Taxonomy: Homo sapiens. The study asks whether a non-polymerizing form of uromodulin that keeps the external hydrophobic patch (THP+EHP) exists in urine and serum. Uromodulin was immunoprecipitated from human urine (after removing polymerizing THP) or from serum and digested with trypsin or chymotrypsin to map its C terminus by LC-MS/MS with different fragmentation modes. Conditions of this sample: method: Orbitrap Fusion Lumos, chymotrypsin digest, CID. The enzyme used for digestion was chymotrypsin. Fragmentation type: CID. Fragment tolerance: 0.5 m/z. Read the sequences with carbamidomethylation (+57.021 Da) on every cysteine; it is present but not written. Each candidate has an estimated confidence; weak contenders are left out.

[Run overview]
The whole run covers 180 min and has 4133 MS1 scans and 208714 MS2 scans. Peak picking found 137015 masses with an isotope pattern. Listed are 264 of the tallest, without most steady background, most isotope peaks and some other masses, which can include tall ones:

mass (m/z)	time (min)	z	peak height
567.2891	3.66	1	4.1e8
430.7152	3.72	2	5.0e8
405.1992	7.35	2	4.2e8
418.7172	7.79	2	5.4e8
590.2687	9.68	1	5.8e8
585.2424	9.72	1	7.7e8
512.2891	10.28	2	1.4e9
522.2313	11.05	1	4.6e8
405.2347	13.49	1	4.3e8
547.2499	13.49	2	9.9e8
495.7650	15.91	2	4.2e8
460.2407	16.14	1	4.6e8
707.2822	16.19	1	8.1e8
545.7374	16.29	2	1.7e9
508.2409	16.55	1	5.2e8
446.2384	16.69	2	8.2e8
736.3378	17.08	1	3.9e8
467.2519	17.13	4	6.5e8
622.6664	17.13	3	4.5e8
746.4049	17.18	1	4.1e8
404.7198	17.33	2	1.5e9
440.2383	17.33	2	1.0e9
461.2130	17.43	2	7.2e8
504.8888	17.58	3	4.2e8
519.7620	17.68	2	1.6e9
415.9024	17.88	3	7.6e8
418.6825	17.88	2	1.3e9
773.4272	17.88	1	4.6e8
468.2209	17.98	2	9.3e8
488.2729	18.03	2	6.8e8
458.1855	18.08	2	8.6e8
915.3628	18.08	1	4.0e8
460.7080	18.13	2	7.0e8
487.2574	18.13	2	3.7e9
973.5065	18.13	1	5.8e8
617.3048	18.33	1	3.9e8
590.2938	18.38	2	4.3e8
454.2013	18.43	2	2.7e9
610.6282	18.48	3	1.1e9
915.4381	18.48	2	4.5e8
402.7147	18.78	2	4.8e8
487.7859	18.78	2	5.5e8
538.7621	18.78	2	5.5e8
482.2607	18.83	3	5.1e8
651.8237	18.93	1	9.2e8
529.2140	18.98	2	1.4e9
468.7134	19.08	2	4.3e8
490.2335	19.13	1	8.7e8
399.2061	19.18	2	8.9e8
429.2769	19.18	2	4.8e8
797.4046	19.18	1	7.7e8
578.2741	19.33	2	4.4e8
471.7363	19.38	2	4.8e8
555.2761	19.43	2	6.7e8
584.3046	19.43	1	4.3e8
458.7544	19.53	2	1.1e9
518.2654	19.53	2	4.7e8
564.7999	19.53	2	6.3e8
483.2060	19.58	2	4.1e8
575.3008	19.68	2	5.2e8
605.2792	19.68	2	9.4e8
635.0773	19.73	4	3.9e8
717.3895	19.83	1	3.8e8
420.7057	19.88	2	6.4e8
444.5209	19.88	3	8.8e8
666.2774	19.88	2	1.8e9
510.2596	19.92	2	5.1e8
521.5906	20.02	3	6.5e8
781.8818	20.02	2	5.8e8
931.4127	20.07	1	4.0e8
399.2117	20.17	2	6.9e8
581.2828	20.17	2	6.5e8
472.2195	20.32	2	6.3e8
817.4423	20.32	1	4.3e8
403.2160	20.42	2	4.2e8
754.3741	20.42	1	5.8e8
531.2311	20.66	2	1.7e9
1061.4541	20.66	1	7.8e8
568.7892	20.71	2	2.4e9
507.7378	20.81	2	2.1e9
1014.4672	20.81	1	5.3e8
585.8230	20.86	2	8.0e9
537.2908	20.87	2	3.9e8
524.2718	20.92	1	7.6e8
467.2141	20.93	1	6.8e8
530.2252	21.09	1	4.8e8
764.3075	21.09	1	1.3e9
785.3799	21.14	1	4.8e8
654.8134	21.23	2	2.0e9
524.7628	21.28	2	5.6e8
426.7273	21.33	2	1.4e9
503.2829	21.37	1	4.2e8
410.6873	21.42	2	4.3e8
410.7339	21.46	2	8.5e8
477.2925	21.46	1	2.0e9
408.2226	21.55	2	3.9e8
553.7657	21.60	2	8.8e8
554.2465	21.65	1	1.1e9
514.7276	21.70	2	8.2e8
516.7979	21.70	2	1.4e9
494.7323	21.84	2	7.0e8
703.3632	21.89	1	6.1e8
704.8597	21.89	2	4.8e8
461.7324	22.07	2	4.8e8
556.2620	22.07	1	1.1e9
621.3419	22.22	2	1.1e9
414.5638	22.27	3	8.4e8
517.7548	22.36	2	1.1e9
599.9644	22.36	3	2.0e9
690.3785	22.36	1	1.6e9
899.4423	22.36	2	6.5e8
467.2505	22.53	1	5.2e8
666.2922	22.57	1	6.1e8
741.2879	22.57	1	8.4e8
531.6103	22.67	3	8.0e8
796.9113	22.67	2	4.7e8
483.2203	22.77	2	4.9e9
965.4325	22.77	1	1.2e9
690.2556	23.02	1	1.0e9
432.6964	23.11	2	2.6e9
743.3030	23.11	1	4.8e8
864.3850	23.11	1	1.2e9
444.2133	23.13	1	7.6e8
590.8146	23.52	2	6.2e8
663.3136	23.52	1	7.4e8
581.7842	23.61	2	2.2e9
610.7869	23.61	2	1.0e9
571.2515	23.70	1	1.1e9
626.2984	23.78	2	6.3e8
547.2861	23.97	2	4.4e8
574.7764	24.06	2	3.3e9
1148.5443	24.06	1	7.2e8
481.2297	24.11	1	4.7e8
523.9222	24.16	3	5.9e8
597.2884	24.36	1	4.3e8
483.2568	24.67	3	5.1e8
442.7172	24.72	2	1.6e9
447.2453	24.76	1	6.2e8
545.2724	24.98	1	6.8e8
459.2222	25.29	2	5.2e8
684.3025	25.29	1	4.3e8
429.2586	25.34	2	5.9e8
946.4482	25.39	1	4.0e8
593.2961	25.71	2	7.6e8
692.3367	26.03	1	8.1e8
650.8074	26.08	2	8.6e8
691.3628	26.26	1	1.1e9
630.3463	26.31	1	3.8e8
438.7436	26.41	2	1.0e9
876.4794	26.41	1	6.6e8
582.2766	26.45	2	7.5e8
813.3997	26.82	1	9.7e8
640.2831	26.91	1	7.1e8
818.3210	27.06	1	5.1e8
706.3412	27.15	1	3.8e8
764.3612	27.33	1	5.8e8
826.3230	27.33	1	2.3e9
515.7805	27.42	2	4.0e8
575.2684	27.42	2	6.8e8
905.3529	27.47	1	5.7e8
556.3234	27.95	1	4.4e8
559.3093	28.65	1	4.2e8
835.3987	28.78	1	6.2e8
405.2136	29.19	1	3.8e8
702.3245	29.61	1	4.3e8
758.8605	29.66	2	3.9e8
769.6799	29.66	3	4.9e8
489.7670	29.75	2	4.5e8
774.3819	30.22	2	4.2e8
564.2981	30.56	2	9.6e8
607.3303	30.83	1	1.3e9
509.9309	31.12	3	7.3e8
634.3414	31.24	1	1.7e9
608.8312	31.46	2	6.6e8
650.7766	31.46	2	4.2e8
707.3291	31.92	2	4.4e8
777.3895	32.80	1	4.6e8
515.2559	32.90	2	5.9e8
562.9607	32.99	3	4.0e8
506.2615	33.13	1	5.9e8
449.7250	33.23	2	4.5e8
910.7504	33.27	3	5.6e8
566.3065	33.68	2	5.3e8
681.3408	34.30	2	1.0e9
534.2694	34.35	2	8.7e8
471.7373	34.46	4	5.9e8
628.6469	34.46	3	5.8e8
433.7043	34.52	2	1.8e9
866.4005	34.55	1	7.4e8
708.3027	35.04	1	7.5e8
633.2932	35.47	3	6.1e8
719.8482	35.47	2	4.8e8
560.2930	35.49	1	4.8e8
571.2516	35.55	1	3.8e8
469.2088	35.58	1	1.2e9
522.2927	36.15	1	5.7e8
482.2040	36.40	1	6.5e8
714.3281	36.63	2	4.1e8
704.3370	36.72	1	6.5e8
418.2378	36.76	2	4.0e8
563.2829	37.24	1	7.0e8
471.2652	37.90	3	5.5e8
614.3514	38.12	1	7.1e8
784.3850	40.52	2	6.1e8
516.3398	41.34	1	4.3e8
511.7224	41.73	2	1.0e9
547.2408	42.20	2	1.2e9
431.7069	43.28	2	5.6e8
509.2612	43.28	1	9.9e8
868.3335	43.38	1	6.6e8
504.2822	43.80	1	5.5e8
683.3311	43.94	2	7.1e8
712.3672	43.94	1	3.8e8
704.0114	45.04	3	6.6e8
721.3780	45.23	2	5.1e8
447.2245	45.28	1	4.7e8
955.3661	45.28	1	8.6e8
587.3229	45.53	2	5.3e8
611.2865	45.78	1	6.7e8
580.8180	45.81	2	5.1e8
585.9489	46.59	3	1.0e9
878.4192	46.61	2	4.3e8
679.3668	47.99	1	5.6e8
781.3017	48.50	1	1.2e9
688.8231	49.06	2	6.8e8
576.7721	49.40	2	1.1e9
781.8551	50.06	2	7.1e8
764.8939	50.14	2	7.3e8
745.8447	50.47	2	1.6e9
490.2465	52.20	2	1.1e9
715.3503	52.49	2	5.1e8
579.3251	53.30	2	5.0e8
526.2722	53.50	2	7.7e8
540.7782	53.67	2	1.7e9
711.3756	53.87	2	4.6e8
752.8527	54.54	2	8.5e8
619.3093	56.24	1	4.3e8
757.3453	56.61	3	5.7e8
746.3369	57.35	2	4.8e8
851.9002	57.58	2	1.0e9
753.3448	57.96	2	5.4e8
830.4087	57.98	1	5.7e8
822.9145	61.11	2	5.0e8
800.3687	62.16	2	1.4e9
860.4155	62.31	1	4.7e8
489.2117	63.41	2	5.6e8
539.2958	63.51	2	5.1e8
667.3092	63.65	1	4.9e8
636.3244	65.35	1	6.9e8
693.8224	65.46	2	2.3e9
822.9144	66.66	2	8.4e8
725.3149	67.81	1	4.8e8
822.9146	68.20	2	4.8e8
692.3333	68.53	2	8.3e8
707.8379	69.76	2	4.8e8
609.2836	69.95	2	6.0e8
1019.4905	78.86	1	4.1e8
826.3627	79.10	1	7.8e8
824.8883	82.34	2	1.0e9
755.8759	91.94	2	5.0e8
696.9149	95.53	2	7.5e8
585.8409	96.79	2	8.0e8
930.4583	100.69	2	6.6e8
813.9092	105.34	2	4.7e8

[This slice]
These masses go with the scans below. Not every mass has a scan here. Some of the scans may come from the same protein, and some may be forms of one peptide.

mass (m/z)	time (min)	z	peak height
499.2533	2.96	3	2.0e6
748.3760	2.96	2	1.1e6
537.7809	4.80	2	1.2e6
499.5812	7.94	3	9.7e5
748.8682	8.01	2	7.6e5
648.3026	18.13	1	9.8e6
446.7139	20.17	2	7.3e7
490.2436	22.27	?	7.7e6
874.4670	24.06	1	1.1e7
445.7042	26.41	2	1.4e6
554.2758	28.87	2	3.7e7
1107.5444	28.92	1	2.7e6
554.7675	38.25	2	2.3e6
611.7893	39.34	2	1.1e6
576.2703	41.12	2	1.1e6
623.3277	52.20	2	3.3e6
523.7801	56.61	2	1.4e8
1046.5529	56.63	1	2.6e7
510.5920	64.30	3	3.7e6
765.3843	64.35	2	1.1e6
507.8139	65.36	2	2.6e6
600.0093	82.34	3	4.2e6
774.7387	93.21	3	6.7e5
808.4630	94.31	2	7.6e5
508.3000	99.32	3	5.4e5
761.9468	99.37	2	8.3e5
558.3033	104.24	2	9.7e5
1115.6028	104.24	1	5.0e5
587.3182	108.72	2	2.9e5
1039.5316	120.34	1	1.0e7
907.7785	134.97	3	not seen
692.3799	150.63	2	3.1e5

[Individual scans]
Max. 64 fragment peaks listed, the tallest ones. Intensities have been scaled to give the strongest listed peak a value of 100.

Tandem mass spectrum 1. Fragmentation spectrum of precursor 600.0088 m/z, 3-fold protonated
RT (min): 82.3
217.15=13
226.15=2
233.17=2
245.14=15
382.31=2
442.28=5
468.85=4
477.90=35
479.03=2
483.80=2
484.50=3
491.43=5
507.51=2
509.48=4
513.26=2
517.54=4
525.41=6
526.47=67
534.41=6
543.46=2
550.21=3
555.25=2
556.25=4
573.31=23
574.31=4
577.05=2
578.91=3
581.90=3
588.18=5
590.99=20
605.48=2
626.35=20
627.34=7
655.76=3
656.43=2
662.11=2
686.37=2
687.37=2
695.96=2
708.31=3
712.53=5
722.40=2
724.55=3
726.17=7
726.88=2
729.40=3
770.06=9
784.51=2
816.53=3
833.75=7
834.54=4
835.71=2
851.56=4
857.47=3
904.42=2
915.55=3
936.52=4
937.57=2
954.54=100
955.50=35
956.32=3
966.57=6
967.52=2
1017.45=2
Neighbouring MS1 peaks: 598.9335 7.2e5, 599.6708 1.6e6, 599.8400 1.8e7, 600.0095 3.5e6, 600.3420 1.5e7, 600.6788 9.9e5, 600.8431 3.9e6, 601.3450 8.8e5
Interpretation: KM[+15.9949]KGPEPVVSQIIDKL
Conf.: very high
From: Glypican-3 (GPC3, P51654)
Fragment ions: 526.47 = b10-H2O(2+) | 245.14 = y4(2+) | 770.06 = b14(2+) | 442.28 = b8(2+) | 816.53 = y7 | 915.55 = y8 | 729.40 = y6 | 784.51 = b7 | 687.37 = b6

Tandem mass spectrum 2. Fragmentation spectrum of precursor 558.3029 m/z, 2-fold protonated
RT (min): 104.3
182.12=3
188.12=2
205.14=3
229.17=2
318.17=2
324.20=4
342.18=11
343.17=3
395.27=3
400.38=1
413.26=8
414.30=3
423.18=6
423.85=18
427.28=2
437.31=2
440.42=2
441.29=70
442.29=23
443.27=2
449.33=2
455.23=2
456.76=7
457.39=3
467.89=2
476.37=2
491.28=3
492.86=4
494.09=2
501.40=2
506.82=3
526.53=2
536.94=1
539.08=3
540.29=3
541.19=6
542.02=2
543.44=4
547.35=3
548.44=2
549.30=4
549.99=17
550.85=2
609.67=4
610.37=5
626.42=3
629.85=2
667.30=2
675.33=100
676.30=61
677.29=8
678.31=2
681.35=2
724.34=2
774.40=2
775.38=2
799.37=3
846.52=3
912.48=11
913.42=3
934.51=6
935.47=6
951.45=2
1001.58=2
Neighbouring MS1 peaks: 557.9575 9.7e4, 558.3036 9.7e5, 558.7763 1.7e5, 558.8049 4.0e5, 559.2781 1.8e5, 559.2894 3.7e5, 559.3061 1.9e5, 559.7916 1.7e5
Interpretation: EVLVPEGPLY
Conf.: very high
From: Immunoglobulin superfamily member 8 (IGSF8, Q969P0)
Fragment ions: 675.33 = y6 | 441.29 = b4 | 442.29 = b4 iso1 | 342.18 = b3 | 413.26 = a4 | 934.51 = b9 | 423.18 = b4-H2O | 324.20 = b3-H2O | 549.30 = p-H2O(2+) | 182.12 = y1 | 229.17 = b2

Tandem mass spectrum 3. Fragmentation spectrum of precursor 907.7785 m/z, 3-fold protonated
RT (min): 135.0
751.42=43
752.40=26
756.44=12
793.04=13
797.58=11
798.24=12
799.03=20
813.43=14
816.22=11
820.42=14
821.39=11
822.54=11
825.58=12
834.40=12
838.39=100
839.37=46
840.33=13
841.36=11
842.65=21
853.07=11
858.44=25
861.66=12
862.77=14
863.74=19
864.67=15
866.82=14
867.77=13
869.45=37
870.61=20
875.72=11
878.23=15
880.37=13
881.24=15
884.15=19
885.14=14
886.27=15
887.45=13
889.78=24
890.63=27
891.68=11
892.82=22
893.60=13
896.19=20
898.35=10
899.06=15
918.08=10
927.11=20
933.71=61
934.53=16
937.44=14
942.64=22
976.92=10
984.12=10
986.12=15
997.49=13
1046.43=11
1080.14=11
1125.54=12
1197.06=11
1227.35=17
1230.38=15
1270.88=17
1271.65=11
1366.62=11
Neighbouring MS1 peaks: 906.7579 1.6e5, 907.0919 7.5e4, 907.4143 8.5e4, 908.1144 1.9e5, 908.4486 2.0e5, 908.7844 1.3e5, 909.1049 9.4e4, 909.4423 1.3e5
Interpretation: LADVEDLIQQQISN[+0.9840]DTVSPRASASY
Conf.: moderate
From: Carboxypeptidase B2 (CPB2, Q96IY4), if the peptide is right
Fragment ions: 838.39 = y8 | 933.71 = b17-H2O(2+) | 839.37 = y8 iso1 | 751.42 = y7 | 869.45 = b8 | 752.40 = y7 iso1 | 942.64 = b17(2+) | 842.65 = b15(2+) | 870.61 = b8 iso1 | 799.03 = y15(2+) | 927.11 = y17(2+) | 1227.35 = b23(2+) | 1270.88 = b24(2+) | 986.12 = b18(2+) | 937.44 = y9 | 997.49 = b9 | 756.44 = b7 | 1125.54 = b10 | 1366.62 = b12

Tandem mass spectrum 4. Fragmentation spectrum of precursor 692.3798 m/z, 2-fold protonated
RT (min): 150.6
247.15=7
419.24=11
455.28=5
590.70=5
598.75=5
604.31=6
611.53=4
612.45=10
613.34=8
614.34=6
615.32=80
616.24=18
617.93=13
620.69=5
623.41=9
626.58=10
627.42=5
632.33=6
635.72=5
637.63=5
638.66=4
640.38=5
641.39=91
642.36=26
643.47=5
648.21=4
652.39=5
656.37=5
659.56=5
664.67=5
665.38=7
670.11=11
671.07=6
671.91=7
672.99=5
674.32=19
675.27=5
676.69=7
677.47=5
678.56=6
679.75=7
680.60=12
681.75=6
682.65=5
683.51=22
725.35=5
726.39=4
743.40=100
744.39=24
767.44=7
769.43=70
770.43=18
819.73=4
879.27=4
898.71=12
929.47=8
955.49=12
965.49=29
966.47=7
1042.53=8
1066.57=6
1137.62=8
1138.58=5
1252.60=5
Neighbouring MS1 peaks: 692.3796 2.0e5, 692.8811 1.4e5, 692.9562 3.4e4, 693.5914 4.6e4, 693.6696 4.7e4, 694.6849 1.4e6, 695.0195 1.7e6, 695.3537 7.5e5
Interpretation: EIVLWQPVTADL
Conf.: very high
From: Carboxypeptidase B2 (CPB2, Q96IY4)
Fragment ions: 743.40 = y7 | 641.39 = b5 | 615.32 = y6 | 769.43 = b6 | 965.49 = b8 | 642.36 = b5 iso1 | 744.39 = y7 iso1 | 683.51 = p-H2O(2+) | 770.43 = b6 iso1 | 616.24 = y6 iso1 | 419.24 = y4 | 623.41 = b5-H2O | 929.47 = y8 | 1137.62 = b10 | 1042.53 = y9 | 966.47 = b8 iso1 | 247.15 = y2 | 1066.57 = b9 | 455.28 = b4 | 1252.60 = b11 | 725.35 = y7-H2O | 1138.58 = b10 iso1

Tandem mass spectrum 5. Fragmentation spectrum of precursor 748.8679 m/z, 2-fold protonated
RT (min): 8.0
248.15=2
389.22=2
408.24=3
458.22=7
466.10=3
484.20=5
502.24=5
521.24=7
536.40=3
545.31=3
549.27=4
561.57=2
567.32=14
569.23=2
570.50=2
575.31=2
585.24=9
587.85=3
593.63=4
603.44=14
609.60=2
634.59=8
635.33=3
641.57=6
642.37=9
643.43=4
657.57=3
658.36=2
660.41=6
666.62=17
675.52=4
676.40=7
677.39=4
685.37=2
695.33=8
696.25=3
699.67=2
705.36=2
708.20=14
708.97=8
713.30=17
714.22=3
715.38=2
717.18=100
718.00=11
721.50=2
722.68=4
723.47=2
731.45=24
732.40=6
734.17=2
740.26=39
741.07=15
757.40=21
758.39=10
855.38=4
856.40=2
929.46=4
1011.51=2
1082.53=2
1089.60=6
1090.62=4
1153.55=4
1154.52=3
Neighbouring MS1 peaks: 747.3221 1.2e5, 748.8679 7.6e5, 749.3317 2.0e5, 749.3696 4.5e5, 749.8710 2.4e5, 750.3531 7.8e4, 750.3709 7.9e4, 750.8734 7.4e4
Interpretation: SQKAARN[+0.9840]GM[+15.9949]KNQF
Conf.: very high
From: Glypican-3 (GPC3, P51654)
Fragment ions: 757.40 = b7 | 666.62 = b12(2+) | 758.39 = b7 iso1 | 642.37 = b6 | 458.22 = a5 | 1089.60 = b10 | 1153.55 = y10 | 643.43 = b6 iso1 | 1090.62 = b10 iso1 | 855.38 = y7 | 408.24 = y3 | 1154.52 = y10 iso1 | 536.40 = y4 | 1082.53 = y9 | 856.40 = y7 iso1 | 705.36 = y12(2+) | 1011.51 = y8

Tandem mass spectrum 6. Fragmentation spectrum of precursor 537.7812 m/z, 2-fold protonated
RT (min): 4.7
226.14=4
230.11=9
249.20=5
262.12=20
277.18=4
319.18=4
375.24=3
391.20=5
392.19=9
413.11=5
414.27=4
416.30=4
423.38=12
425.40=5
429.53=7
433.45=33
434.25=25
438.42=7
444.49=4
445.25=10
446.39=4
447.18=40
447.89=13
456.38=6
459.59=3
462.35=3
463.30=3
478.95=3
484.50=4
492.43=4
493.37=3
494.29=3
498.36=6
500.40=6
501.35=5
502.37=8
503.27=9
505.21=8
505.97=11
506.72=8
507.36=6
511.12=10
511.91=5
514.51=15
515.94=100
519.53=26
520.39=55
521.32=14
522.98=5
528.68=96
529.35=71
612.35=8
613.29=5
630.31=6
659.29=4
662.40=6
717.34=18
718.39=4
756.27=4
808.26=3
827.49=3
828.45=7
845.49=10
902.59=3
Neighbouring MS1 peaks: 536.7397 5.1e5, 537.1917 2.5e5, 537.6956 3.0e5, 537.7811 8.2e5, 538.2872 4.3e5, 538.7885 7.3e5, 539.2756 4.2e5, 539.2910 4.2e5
Interpretation: no confident match

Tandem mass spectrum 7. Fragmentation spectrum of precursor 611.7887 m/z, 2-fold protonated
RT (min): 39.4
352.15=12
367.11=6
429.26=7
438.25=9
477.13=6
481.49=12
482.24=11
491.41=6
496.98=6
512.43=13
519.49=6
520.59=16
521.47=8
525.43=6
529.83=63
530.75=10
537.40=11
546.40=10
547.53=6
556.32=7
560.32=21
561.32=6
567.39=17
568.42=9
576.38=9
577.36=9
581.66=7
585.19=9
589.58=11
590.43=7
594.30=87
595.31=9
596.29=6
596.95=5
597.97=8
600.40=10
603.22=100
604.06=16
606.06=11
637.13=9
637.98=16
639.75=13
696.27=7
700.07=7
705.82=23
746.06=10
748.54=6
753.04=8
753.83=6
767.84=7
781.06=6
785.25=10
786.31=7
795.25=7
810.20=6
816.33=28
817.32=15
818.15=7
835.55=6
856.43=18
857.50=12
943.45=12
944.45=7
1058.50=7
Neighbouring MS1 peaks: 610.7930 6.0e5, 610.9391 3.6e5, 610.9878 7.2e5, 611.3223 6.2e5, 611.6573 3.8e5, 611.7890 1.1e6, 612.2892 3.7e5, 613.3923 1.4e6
Interpretation: ADIAREEASNF
Conf.: very high
From: Proteasome subunit alpha type-3 (PSMA3, P25788)
Fragment ions: 603.22 = p-H2O(2+) | 856.43 = b8 | 567.39 = y5 | 857.50 = b8 iso1 | 943.45 = b9 | 785.25 = b7 | 576.38 = y10(2+) | 438.25 = y4 | 944.45 = b9 iso1 | 696.27 = y6 | 367.11 = y3

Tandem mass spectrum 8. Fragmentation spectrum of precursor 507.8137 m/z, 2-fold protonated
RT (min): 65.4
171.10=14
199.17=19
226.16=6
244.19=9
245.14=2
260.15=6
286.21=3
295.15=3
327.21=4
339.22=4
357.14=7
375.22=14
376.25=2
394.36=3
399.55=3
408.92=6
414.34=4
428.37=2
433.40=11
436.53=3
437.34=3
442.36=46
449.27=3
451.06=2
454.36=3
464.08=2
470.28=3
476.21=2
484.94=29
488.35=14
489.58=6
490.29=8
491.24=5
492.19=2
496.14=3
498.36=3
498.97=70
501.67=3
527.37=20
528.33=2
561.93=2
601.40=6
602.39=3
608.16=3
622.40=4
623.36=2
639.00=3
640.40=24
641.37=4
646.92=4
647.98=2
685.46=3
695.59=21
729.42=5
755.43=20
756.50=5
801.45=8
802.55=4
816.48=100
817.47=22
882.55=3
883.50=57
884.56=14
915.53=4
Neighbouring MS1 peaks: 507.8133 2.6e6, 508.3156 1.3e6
Against scan 1, this peptide measures about 783.39 Da lighter. Recurring here: scan 1's y6, y7 and y8.
Interpretation: VVSQIIDKL
Conf.: very high
From: Glypican-3 (GPC3, P51654)
Fragment ions: 816.48 = y7 | 498.97 = p-H2O(2+) | 883.50 = b8 | 442.36 = b8(2+) | 640.40 = b6 | 817.47 = y7 iso1 | 755.43 = b7 | 527.37 = b5 | 199.17 = b2 | 171.10 = a2 | 488.35 = y4 | 884.56 = b8 iso1 | 375.22 = y3 | 433.40 = b8-H2O(2+) | 601.40 = y5 | 260.15 = y2 | 729.42 = y6 | 756.50 = b7 iso1 | 641.37 = b6 iso1 | 414.34 = b4 | 622.40 = b6-H2O | 915.53 = y8 | 602.39 = y5 iso1 | 286.21 = b3 | 470.28 = y4-H2O | 376.25 = y3 iso1 | 528.33 = b5 iso1

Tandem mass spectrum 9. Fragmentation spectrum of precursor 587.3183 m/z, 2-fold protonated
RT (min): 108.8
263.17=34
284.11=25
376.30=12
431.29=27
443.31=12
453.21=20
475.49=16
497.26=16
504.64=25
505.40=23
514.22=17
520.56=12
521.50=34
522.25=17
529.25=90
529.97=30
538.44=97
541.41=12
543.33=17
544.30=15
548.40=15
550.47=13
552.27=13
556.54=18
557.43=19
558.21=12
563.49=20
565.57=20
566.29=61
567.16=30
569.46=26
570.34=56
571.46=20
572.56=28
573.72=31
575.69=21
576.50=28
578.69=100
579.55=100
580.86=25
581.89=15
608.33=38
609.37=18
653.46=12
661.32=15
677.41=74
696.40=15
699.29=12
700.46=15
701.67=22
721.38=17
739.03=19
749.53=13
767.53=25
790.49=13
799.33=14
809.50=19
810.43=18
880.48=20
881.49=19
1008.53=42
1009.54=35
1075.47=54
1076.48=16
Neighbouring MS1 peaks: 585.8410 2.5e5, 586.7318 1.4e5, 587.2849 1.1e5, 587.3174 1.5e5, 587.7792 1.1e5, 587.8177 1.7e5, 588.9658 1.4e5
Interpretation: [-17.0265]-QLVEISRAQF
Conf.: very high
From: Alpha-2-HS-glycoprotein (AHSG, P12763, Bos taurus), a common contaminant
Fragment ions: 578.69 = p-H2O(2+) | 566.29 = b5 | 1008.53 = b9 | 608.33 = y5 | 521.50 = y4 | 567.16 = b5 iso1 | 453.21 = b4 | 880.48 = b8 | 809.50 = b7 | 609.37 = y5 iso1 | 721.38 = y6 | 475.49 = y8(2+) | 548.40 = b5-H2O | 653.46 = b6

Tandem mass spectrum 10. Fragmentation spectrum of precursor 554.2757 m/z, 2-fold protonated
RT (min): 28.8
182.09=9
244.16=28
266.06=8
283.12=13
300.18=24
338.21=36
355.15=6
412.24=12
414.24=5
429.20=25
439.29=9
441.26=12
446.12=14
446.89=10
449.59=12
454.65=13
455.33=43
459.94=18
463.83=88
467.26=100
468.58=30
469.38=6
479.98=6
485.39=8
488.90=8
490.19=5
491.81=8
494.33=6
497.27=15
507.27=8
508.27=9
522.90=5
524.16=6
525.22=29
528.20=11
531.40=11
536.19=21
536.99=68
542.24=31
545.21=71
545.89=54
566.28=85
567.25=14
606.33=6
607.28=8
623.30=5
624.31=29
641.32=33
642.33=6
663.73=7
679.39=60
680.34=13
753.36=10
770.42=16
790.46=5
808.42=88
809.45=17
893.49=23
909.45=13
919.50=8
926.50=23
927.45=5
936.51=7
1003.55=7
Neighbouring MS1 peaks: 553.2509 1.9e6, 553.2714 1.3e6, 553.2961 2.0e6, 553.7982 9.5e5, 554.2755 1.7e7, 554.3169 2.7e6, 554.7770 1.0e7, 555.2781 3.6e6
Interpretation: NGQELVERY
Conf.: very high
From: Glypican-3 (GPC3, P51654)
Fragment ions: 467.26 = y3 | 808.42 = y6 | 463.83 = b8(2+) | 566.28 = y4 | 545.21 = p-H2O(2+) | 679.39 = y5 | 338.21 = y2 | 641.32 = b6 | 542.24 = b5 | 624.31 = b6-NH3 | 525.22 = b5-NH3 | 429.20 = b4 | 300.18 = b3 | 926.50 = b8 | 459.94 = y7-H2O(2+) | 809.45 = y6 iso1 | 770.42 = b7 | 497.27 = y8(2+) | 567.25 = y4 iso1 | 283.12 = b3-NH3 | 909.45 = b8-NH3 | 680.34 = y5 iso1 | 412.24 = b4-NH3 | 753.36 = b7-NH3 | 182.09 = y1 | 919.50 = y7-NH3 | 936.51 = y7 | 524.16 = b5-H2O | 642.33 = b6 iso1 | 623.30 = b6-H2O | 790.46 = y6-H2O | 927.45 = b8 iso1

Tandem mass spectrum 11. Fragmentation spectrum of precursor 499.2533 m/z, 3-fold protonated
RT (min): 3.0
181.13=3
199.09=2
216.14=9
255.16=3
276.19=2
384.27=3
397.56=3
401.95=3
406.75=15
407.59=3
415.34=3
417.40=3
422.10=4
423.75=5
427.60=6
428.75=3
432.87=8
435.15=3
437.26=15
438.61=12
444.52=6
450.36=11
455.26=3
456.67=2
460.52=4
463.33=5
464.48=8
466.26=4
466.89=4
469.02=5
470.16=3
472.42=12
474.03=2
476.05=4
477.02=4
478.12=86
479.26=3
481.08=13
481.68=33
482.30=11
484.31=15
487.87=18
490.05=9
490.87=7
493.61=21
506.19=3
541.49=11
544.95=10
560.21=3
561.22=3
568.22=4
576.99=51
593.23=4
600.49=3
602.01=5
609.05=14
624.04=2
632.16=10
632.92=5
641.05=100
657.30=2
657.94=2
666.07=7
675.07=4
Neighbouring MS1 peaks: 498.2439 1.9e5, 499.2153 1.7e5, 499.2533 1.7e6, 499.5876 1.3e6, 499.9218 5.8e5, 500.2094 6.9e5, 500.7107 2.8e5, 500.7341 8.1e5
Interpretation: SQKAARNGM[+15.9949]KNQF
Conf.: very high
From: Glypican-3 (GPC3, P51654)
Fragment ions: 641.05 = y11(2+) | 576.99 = y10(2+) | 493.61 = p-H2O(3+) | 481.08 = b9(2+) | 541.49 = y9(2+) | 544.95 = b10(2+) | 216.14 = b2 | 415.34 = b4

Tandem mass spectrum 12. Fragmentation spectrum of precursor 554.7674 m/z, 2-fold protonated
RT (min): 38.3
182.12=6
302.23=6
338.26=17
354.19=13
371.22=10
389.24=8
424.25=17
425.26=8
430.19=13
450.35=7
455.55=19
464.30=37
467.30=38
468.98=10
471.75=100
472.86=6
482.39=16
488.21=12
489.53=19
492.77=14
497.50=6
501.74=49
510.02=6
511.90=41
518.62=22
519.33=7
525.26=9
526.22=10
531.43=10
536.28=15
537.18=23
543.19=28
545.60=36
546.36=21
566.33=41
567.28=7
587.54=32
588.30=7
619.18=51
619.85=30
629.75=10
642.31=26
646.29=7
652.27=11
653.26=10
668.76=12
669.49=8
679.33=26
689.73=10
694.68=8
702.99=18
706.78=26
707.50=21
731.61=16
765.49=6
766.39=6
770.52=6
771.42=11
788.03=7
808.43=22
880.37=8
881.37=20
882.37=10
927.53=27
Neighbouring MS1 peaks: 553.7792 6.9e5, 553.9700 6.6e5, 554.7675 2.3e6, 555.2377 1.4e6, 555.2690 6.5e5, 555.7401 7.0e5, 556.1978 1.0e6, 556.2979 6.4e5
Compared with scan 10, the neutral mass is about 0.98 Da heavier. Shared peaks include that scan's b8(2+), y1, y2, y3, y4, y5, y6 and y8(2+).
Interpretation: N[+0.9840]GQELVERY
Conf.: high
From: Glypican-3 (GPC3, P51654)
Fragment ions: 566.33 = y4 | 467.30 = y3 | 464.30 = b8(2+) | 545.60 = p-H2O(2+) | 543.19 = b5 | 927.53 = b8 | 642.31 = b6 | 679.33 = y5 | 808.43 = y6 | 338.26 = y2 | 430.19 = b4 | 771.42 = b7 | 468.98 = y7(2+) | 526.22 = b5-NH3 | 525.26 = b5-H2O | 567.28 = y4 iso1 | 450.35 = y3-NH3 | 182.12 = y1 | 497.50 = y8(2+)

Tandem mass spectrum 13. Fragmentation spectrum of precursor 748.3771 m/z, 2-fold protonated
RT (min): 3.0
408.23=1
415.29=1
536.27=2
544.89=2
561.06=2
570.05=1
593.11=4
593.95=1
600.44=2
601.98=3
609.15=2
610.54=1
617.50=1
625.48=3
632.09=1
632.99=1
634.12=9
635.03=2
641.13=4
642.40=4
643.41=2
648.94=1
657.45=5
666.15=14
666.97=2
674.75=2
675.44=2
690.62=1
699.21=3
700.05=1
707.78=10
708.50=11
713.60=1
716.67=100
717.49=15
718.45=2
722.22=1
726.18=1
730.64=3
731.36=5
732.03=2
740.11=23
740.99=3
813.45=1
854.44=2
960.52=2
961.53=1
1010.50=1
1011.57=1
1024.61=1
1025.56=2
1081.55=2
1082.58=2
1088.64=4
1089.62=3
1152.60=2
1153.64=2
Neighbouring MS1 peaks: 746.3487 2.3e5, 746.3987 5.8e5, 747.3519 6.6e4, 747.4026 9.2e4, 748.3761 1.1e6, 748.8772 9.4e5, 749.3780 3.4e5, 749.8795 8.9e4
Interpretation: SQKAARNGM[+15.9949]KNQF
Conf.: very high
From: Glypican-3 (GPC3, P51654)
Fragment ions: 666.15 = b12(2+) or y5-NH3 | 641.13 = y11(2+) | 1088.64 = b10 | 642.40 = b6 | 1089.62 = b10 iso1 | 625.48 = b6-NH3 | 1152.60 = y10 | 536.27 = y4 | 643.41 = b6 iso1

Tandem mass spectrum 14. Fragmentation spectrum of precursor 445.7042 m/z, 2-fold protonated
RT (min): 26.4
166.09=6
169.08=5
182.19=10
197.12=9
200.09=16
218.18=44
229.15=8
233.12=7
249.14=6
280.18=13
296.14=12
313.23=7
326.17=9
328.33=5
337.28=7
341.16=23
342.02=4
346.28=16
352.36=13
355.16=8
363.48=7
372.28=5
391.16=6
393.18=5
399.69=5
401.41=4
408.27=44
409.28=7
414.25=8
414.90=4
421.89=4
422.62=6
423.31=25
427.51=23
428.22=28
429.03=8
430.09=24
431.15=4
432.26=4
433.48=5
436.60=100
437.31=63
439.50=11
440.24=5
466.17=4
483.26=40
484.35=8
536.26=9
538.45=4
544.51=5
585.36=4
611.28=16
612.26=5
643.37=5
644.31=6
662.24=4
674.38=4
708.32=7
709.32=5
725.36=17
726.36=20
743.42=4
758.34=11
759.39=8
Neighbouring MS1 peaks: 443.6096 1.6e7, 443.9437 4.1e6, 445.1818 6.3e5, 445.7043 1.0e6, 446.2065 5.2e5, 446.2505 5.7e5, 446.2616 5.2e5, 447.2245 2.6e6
Interpretation: EGPAQQNF
Conf.: very high
From: Immunoglobulin superfamily member 8 (IGSF8, Q969P0)
Fragment ions: 436.60 = p-H2O(2+) | 408.27 = y3 | 483.26 = b5 | 725.36 = b7 | 611.28 = b6 | 280.18 = y2 | 536.26 = y4 | 484.35 = b5 iso1 | 355.16 = b4 | 337.28 = b4-H2O | 708.32 = b7-NH3 | 409.28 = y3 iso1 | 166.09 = y1 | 391.16 = y3-NH3 | 612.26 = b6 iso1 | 169.08 = b2-H2O | 466.17 = b5-NH3 | 743.42 = y7-H2O

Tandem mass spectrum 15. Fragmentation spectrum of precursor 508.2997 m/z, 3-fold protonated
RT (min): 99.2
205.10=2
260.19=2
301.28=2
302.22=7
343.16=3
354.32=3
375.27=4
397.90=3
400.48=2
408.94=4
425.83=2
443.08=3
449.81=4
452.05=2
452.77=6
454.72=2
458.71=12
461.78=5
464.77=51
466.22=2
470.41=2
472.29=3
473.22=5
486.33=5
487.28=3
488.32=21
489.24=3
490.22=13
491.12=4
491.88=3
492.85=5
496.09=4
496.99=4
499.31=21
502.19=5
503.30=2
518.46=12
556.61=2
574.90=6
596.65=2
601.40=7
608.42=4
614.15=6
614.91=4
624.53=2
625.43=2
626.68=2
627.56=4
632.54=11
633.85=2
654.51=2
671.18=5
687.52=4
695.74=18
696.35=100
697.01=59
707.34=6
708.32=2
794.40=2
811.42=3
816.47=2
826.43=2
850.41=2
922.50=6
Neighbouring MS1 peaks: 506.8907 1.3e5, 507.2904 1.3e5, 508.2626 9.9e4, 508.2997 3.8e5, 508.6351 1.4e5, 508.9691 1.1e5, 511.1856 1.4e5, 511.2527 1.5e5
Compared with scan 8, the neutral mass is about 508.26 Da heavier. Shared peaks include scan 8's y2, y3, y4, y5 and y7. Moved by the same mass, divided by the ion's charge: scan 8's b2 to 707.34 (b7 here), b3 to 794.40 (b8 here), b4 to 922.50 (b9 here), b8(2+) to 696.35 (b13(2+) here).
Interpretation: KGPEPVVSQIIDKL
Conf.: very high
From: Glypican-3 (GPC3, P51654)
Fragment ions: 696.35 = b13(2+) | 464.77 = b13(3+) | 499.31 = y9-NH3(2+) or y9-H2O(2+) | 488.32 = y4 | 458.71 = y8(2+) or b13-H2O(3+) | 518.46 = b10(2+) | 632.54 = b12(2+) | 601.40 = y5 | 707.34 = b7 | 922.50 = b9 | 574.90 = b11(2+) | 461.78 = b9(2+) | 408.94 = y7(2+) | 375.27 = y3 | 608.42 = b6 | 489.24 = y4 iso1 | 354.32 = b7(2+) | 708.32 = b7 iso1 | 816.47 = y7 | 794.40 = b8 | 260.19 = y2

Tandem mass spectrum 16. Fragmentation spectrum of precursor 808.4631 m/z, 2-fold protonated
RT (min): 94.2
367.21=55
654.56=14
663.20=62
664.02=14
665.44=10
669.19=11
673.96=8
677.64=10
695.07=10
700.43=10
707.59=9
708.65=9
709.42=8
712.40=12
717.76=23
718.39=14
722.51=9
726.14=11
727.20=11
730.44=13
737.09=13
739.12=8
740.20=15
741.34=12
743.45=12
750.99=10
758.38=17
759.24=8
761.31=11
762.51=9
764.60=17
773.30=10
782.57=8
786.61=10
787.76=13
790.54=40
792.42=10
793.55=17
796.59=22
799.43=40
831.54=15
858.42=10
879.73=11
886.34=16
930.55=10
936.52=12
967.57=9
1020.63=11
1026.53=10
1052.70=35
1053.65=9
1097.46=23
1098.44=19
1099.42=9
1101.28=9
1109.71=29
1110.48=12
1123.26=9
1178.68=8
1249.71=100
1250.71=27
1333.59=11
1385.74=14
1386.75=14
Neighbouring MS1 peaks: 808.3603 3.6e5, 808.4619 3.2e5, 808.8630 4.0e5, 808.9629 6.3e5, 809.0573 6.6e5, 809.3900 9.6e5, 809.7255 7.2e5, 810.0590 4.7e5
Interpretation: RVLPDVLQVSAAPPGP
Conf.: very high
From: Immunoglobulin superfamily member 8 (IGSF8, Q969P0)
Fragment ions: 1249.71 = b12 | 663.20 = b6-NH3 | 367.21 = y4 | 799.43 = p-H2O(2+) | 1250.71 = b12 iso1 | 793.55 = b7 | 664.02 = b6-NH3 iso1 | 936.52 = y10 | 1020.63 = b9 | 1178.68 = b11

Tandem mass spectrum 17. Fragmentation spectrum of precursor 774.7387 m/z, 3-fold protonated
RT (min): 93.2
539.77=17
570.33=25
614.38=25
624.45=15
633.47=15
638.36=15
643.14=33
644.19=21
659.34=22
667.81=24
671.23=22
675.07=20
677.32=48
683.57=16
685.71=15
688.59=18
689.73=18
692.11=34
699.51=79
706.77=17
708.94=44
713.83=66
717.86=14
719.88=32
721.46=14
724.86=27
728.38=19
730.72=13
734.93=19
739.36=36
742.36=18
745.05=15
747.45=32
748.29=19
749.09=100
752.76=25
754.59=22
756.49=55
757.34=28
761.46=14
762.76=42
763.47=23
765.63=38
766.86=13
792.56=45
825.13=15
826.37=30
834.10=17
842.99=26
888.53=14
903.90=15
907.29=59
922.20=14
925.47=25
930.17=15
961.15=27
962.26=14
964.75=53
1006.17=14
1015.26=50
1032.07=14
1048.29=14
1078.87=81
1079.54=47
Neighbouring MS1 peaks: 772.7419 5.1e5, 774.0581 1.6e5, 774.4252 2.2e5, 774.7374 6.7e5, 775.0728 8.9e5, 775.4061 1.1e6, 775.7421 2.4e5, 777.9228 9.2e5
Interpretation: LYRPEAPDTALGIVSTKDTQF
Conf.: very high
From: Immunoglobulin superfamily member 8 (IGSF8, Q969P0)
Fragment ions: 749.09 = b14(2+) | 1078.87 = b20(2+) | 699.51 = b13(2+) | 907.29 = b17(2+) | 964.75 = b18(2+) | 1015.26 = b19(2+) | 677.32 = b19(3+) | 792.56 = b15(2+) | 739.36 = y6 | 643.14 = b12(2+) | 719.88 = b20(3+) | 826.37 = y7 | 842.99 = b16(2+) | 614.38 = b11(2+) | 925.47 = y8 | 659.34 = b5 | 638.36 = y5

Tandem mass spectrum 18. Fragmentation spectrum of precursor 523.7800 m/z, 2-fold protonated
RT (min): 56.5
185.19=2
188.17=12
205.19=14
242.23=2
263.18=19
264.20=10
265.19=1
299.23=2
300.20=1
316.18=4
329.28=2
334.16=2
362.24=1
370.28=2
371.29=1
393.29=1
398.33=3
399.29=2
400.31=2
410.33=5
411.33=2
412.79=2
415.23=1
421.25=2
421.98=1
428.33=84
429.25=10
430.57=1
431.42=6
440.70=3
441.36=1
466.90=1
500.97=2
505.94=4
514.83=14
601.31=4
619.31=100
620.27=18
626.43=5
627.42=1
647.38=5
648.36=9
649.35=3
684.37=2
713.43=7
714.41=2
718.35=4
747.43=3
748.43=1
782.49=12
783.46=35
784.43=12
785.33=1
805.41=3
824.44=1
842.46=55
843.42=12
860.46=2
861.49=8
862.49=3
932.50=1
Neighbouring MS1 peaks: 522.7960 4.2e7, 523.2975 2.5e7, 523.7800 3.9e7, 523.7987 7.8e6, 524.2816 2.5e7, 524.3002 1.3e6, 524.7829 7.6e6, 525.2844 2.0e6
Interpretation: KLSVPTSEW
Conf.: very high
Fragment ions: 619.31 = y5 | 428.33 = b4 | 842.46 = b8 | 263.18 = b5(2+) | 620.27 = y5 iso1 | 514.83 = p-H2O(2+) | 205.19 = y1 | 843.42 = b8 iso1 | 429.25 = b4 iso1 | 713.43 = b7 | 626.43 = b6 | 410.33 = b4-H2O | 601.31 = y5-H2O | 718.35 = y6 | 316.18 = y2-H2O | 805.41 = y7 | 329.28 = b3 | 421.25 = y3 | 334.16 = y2 | 400.31 = a4 | 714.41 = b7 iso1 | 627.42 = b6 iso1

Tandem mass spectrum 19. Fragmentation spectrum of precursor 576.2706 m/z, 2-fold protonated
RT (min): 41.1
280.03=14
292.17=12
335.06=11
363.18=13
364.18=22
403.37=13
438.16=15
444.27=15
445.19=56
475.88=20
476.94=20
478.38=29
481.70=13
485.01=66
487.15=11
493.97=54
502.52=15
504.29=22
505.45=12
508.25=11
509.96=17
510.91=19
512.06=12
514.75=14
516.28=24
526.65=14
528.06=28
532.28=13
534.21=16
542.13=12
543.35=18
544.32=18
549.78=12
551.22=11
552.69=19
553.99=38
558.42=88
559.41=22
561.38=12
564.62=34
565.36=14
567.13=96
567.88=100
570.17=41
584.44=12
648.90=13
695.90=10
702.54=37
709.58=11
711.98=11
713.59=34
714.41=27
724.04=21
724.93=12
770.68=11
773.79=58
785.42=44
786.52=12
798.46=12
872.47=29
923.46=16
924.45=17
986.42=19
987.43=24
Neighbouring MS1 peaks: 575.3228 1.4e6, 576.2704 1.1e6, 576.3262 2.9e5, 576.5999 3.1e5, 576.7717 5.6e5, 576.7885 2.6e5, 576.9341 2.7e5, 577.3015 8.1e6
Against scan 7, this peptide measures about 71.04 Da lighter. Shared peaks include that scan's y4. Moved by the same mass: scan 7's b8 to 785.42 (b7 here), b9 to 872.47 (b8 here).
Interpretation: DIAREEASNF
Conf.: very high
From: Proteasome subunit alpha type-3 (PSMA3, P25788)
Fragment ions: 493.97 = b9(2+) | 785.42 = b7 | 872.47 = b8 | 986.42 = b9 | 923.46 = y8 | 438.16 = y4 | 280.03 = y2 | 786.52 = b7 iso1

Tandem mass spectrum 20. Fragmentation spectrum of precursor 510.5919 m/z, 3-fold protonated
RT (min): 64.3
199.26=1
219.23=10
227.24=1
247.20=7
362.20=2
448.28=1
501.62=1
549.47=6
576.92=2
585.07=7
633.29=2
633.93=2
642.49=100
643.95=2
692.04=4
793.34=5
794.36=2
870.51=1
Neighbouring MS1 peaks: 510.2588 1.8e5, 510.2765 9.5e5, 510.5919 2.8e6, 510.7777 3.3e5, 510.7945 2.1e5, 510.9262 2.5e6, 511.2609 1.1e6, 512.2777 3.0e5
Interpretation: FVN[+0.9840]ASDVDNVKAHL
Conf.: high
From: Carboxypeptidase B2 (CPB2, Q96IY4)
Fragment ions: 642.49 = y12(2+) | 219.23 = a2 | 247.20 = b2 | 585.07 = y11(2+) | 692.04 = y13(2+)

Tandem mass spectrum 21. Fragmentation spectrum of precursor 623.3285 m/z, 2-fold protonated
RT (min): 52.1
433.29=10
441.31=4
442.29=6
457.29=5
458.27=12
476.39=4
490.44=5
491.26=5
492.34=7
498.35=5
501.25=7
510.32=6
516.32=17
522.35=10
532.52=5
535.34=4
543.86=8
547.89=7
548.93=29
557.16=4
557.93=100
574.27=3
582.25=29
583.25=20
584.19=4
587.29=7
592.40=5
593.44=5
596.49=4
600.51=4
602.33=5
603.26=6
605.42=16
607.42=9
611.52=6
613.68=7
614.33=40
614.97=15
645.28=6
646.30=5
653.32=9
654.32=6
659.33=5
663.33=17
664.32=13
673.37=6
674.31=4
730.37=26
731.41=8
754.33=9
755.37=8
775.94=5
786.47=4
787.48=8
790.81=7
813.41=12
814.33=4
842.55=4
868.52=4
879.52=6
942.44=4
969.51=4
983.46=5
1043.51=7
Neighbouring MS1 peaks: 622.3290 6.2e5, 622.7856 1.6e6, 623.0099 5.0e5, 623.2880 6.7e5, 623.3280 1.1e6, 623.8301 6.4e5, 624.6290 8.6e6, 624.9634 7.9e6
Interpretation: LYRPEAPDTAL
Conf.: high
From: Immunoglobulin superfamily member 8 (IGSF8, Q969P0)
Fragment ions: 557.93 = b10(2+) or y10-H2O(2+) | 614.33 = p-H2O(2+) | 730.37 = b6 | 516.32 = y5 | 813.41 = y8 | 522.35 = b9(2+) | 433.29 = b3 | 731.41 = b6 iso1 | 1043.51 = b9 | 587.29 = y6 | 659.33 = b5 | 498.35 = y5-H2O | 814.33 = y8 iso1 | 942.44 = b8 | 969.51 = y9

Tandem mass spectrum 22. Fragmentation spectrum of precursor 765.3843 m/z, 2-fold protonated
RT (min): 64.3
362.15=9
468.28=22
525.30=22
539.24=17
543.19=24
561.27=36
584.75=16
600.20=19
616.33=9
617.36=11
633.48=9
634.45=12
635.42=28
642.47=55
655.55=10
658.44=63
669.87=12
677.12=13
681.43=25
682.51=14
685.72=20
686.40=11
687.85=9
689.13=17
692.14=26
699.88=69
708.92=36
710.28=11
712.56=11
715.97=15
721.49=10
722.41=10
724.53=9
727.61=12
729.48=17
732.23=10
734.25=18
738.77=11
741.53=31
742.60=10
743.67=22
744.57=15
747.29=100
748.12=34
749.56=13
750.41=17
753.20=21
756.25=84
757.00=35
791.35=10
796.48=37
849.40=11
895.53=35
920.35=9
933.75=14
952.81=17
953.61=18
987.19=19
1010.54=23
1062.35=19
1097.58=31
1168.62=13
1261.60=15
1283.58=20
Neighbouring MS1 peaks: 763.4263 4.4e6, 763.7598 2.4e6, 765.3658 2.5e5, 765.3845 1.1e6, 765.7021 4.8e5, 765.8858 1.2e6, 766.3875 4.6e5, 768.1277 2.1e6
Interpretation: FVN[+0.9840]ASDVDNVKAHL
Conf.: very high
From: Carboxypeptidase B2 (CPB2, Q96IY4)
Fragment ions: 756.25 = p-H2O(2+) | 699.88 = b13(2+) | 642.47 = y12(2+) | 796.48 = y7 | 895.53 = y8 | 1097.58 = y10 | 635.42 = b6 | 681.43 = y6 | 1010.54 = y9 | 468.28 = y4 | 1283.58 = y12 | 1062.35 = b10 | 734.25 = b7 | 1261.60 = b12 | 682.51 = y6 iso1 | 1168.62 = y11 | 849.40 = b8 | 617.36 = b6-H2O | 362.15 = b3

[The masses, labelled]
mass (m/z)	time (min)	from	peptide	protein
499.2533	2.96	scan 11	SQKAARNGM[+15.9949]KNQF	GPC3
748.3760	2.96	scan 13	SQKAARNGM[+15.9949]KNQF	GPC3
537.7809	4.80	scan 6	not assigned	-
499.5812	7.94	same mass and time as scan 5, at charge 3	SQKAARN[+0.9840]GM[+15.9949]KNQF	GPC3
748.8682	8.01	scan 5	SQKAARN[+0.9840]GM[+15.9949]KNQF	GPC3
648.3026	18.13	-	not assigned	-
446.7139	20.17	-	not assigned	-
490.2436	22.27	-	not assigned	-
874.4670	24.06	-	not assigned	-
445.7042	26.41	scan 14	EGPAQQNF	IGSF8
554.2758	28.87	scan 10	NGQELVERY	GPC3
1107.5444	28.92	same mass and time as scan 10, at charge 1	NGQELVERY	GPC3
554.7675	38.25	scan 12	N[+0.9840]GQELVERY	GPC3
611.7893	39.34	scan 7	ADIAREEASNF	PSMA3
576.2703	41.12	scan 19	DIAREEASNF	PSMA3
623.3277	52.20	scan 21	LYRPEAPDTAL	IGSF8
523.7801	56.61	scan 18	KLSVPTSEW	-
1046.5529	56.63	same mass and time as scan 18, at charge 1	KLSVPTSEW	-
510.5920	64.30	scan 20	FVN[+0.9840]ASDVDNVKAHL	CPB2
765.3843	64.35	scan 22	FVN[+0.9840]ASDVDNVKAHL	CPB2
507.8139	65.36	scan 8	VVSQIIDKL	GPC3
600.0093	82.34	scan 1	KM[+15.9949]KGPEPVVSQIIDKL	GPC3
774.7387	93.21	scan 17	LYRPEAPDTALGIVSTKDTQF	IGSF8
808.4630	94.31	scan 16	RVLPDVLQVSAAPPGP	IGSF8
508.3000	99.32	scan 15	KGPEPVVSQIIDKL	GPC3
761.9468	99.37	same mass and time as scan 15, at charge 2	KGPEPVVSQIIDKL	GPC3
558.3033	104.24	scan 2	EVLVPEGPLY	IGSF8
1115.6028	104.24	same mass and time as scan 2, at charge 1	EVLVPEGPLY	IGSF8
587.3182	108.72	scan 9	[-17.0265]-QLVEISRAQF	AHSG of Bos taurus, a contaminant
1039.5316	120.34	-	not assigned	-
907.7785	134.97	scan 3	LADVEDLIQQQISN[+0.9840]DTVSPRASASY (uncertain)	CPB2, if the peptide is right
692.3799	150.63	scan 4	EIVLWQPVTADL	CPB2

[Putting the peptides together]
- Scans 1, 5, 8, 10, 11, 12, 13 and 15: 5 peptides of Glypican-3 (GPC3, P51654). These scans cover residues 424-445 and 451-466 of its 580 residues.
- Scans 2, 14, 16, 17 and 21: 5 peptides of Immunoglobulin superfamily member 8 (IGSF8, Q969P0). These scans cover residues 29-38, 55-62, 66-86 and 147-162 of its 613 residues.
- Scans 4, 20 and 22: 2 peptides of Carboxypeptidase B2 (CPB2, Q96IY4). These scans cover residues 50-61 and 71-84 of its 423 residues. Scan 3 may belong here too.
- Scans 7 and 19: 2 peptides of Proteasome subunit alpha type-3 (PSMA3, P25788). These scans cover residues 89-99 of its 255 residues.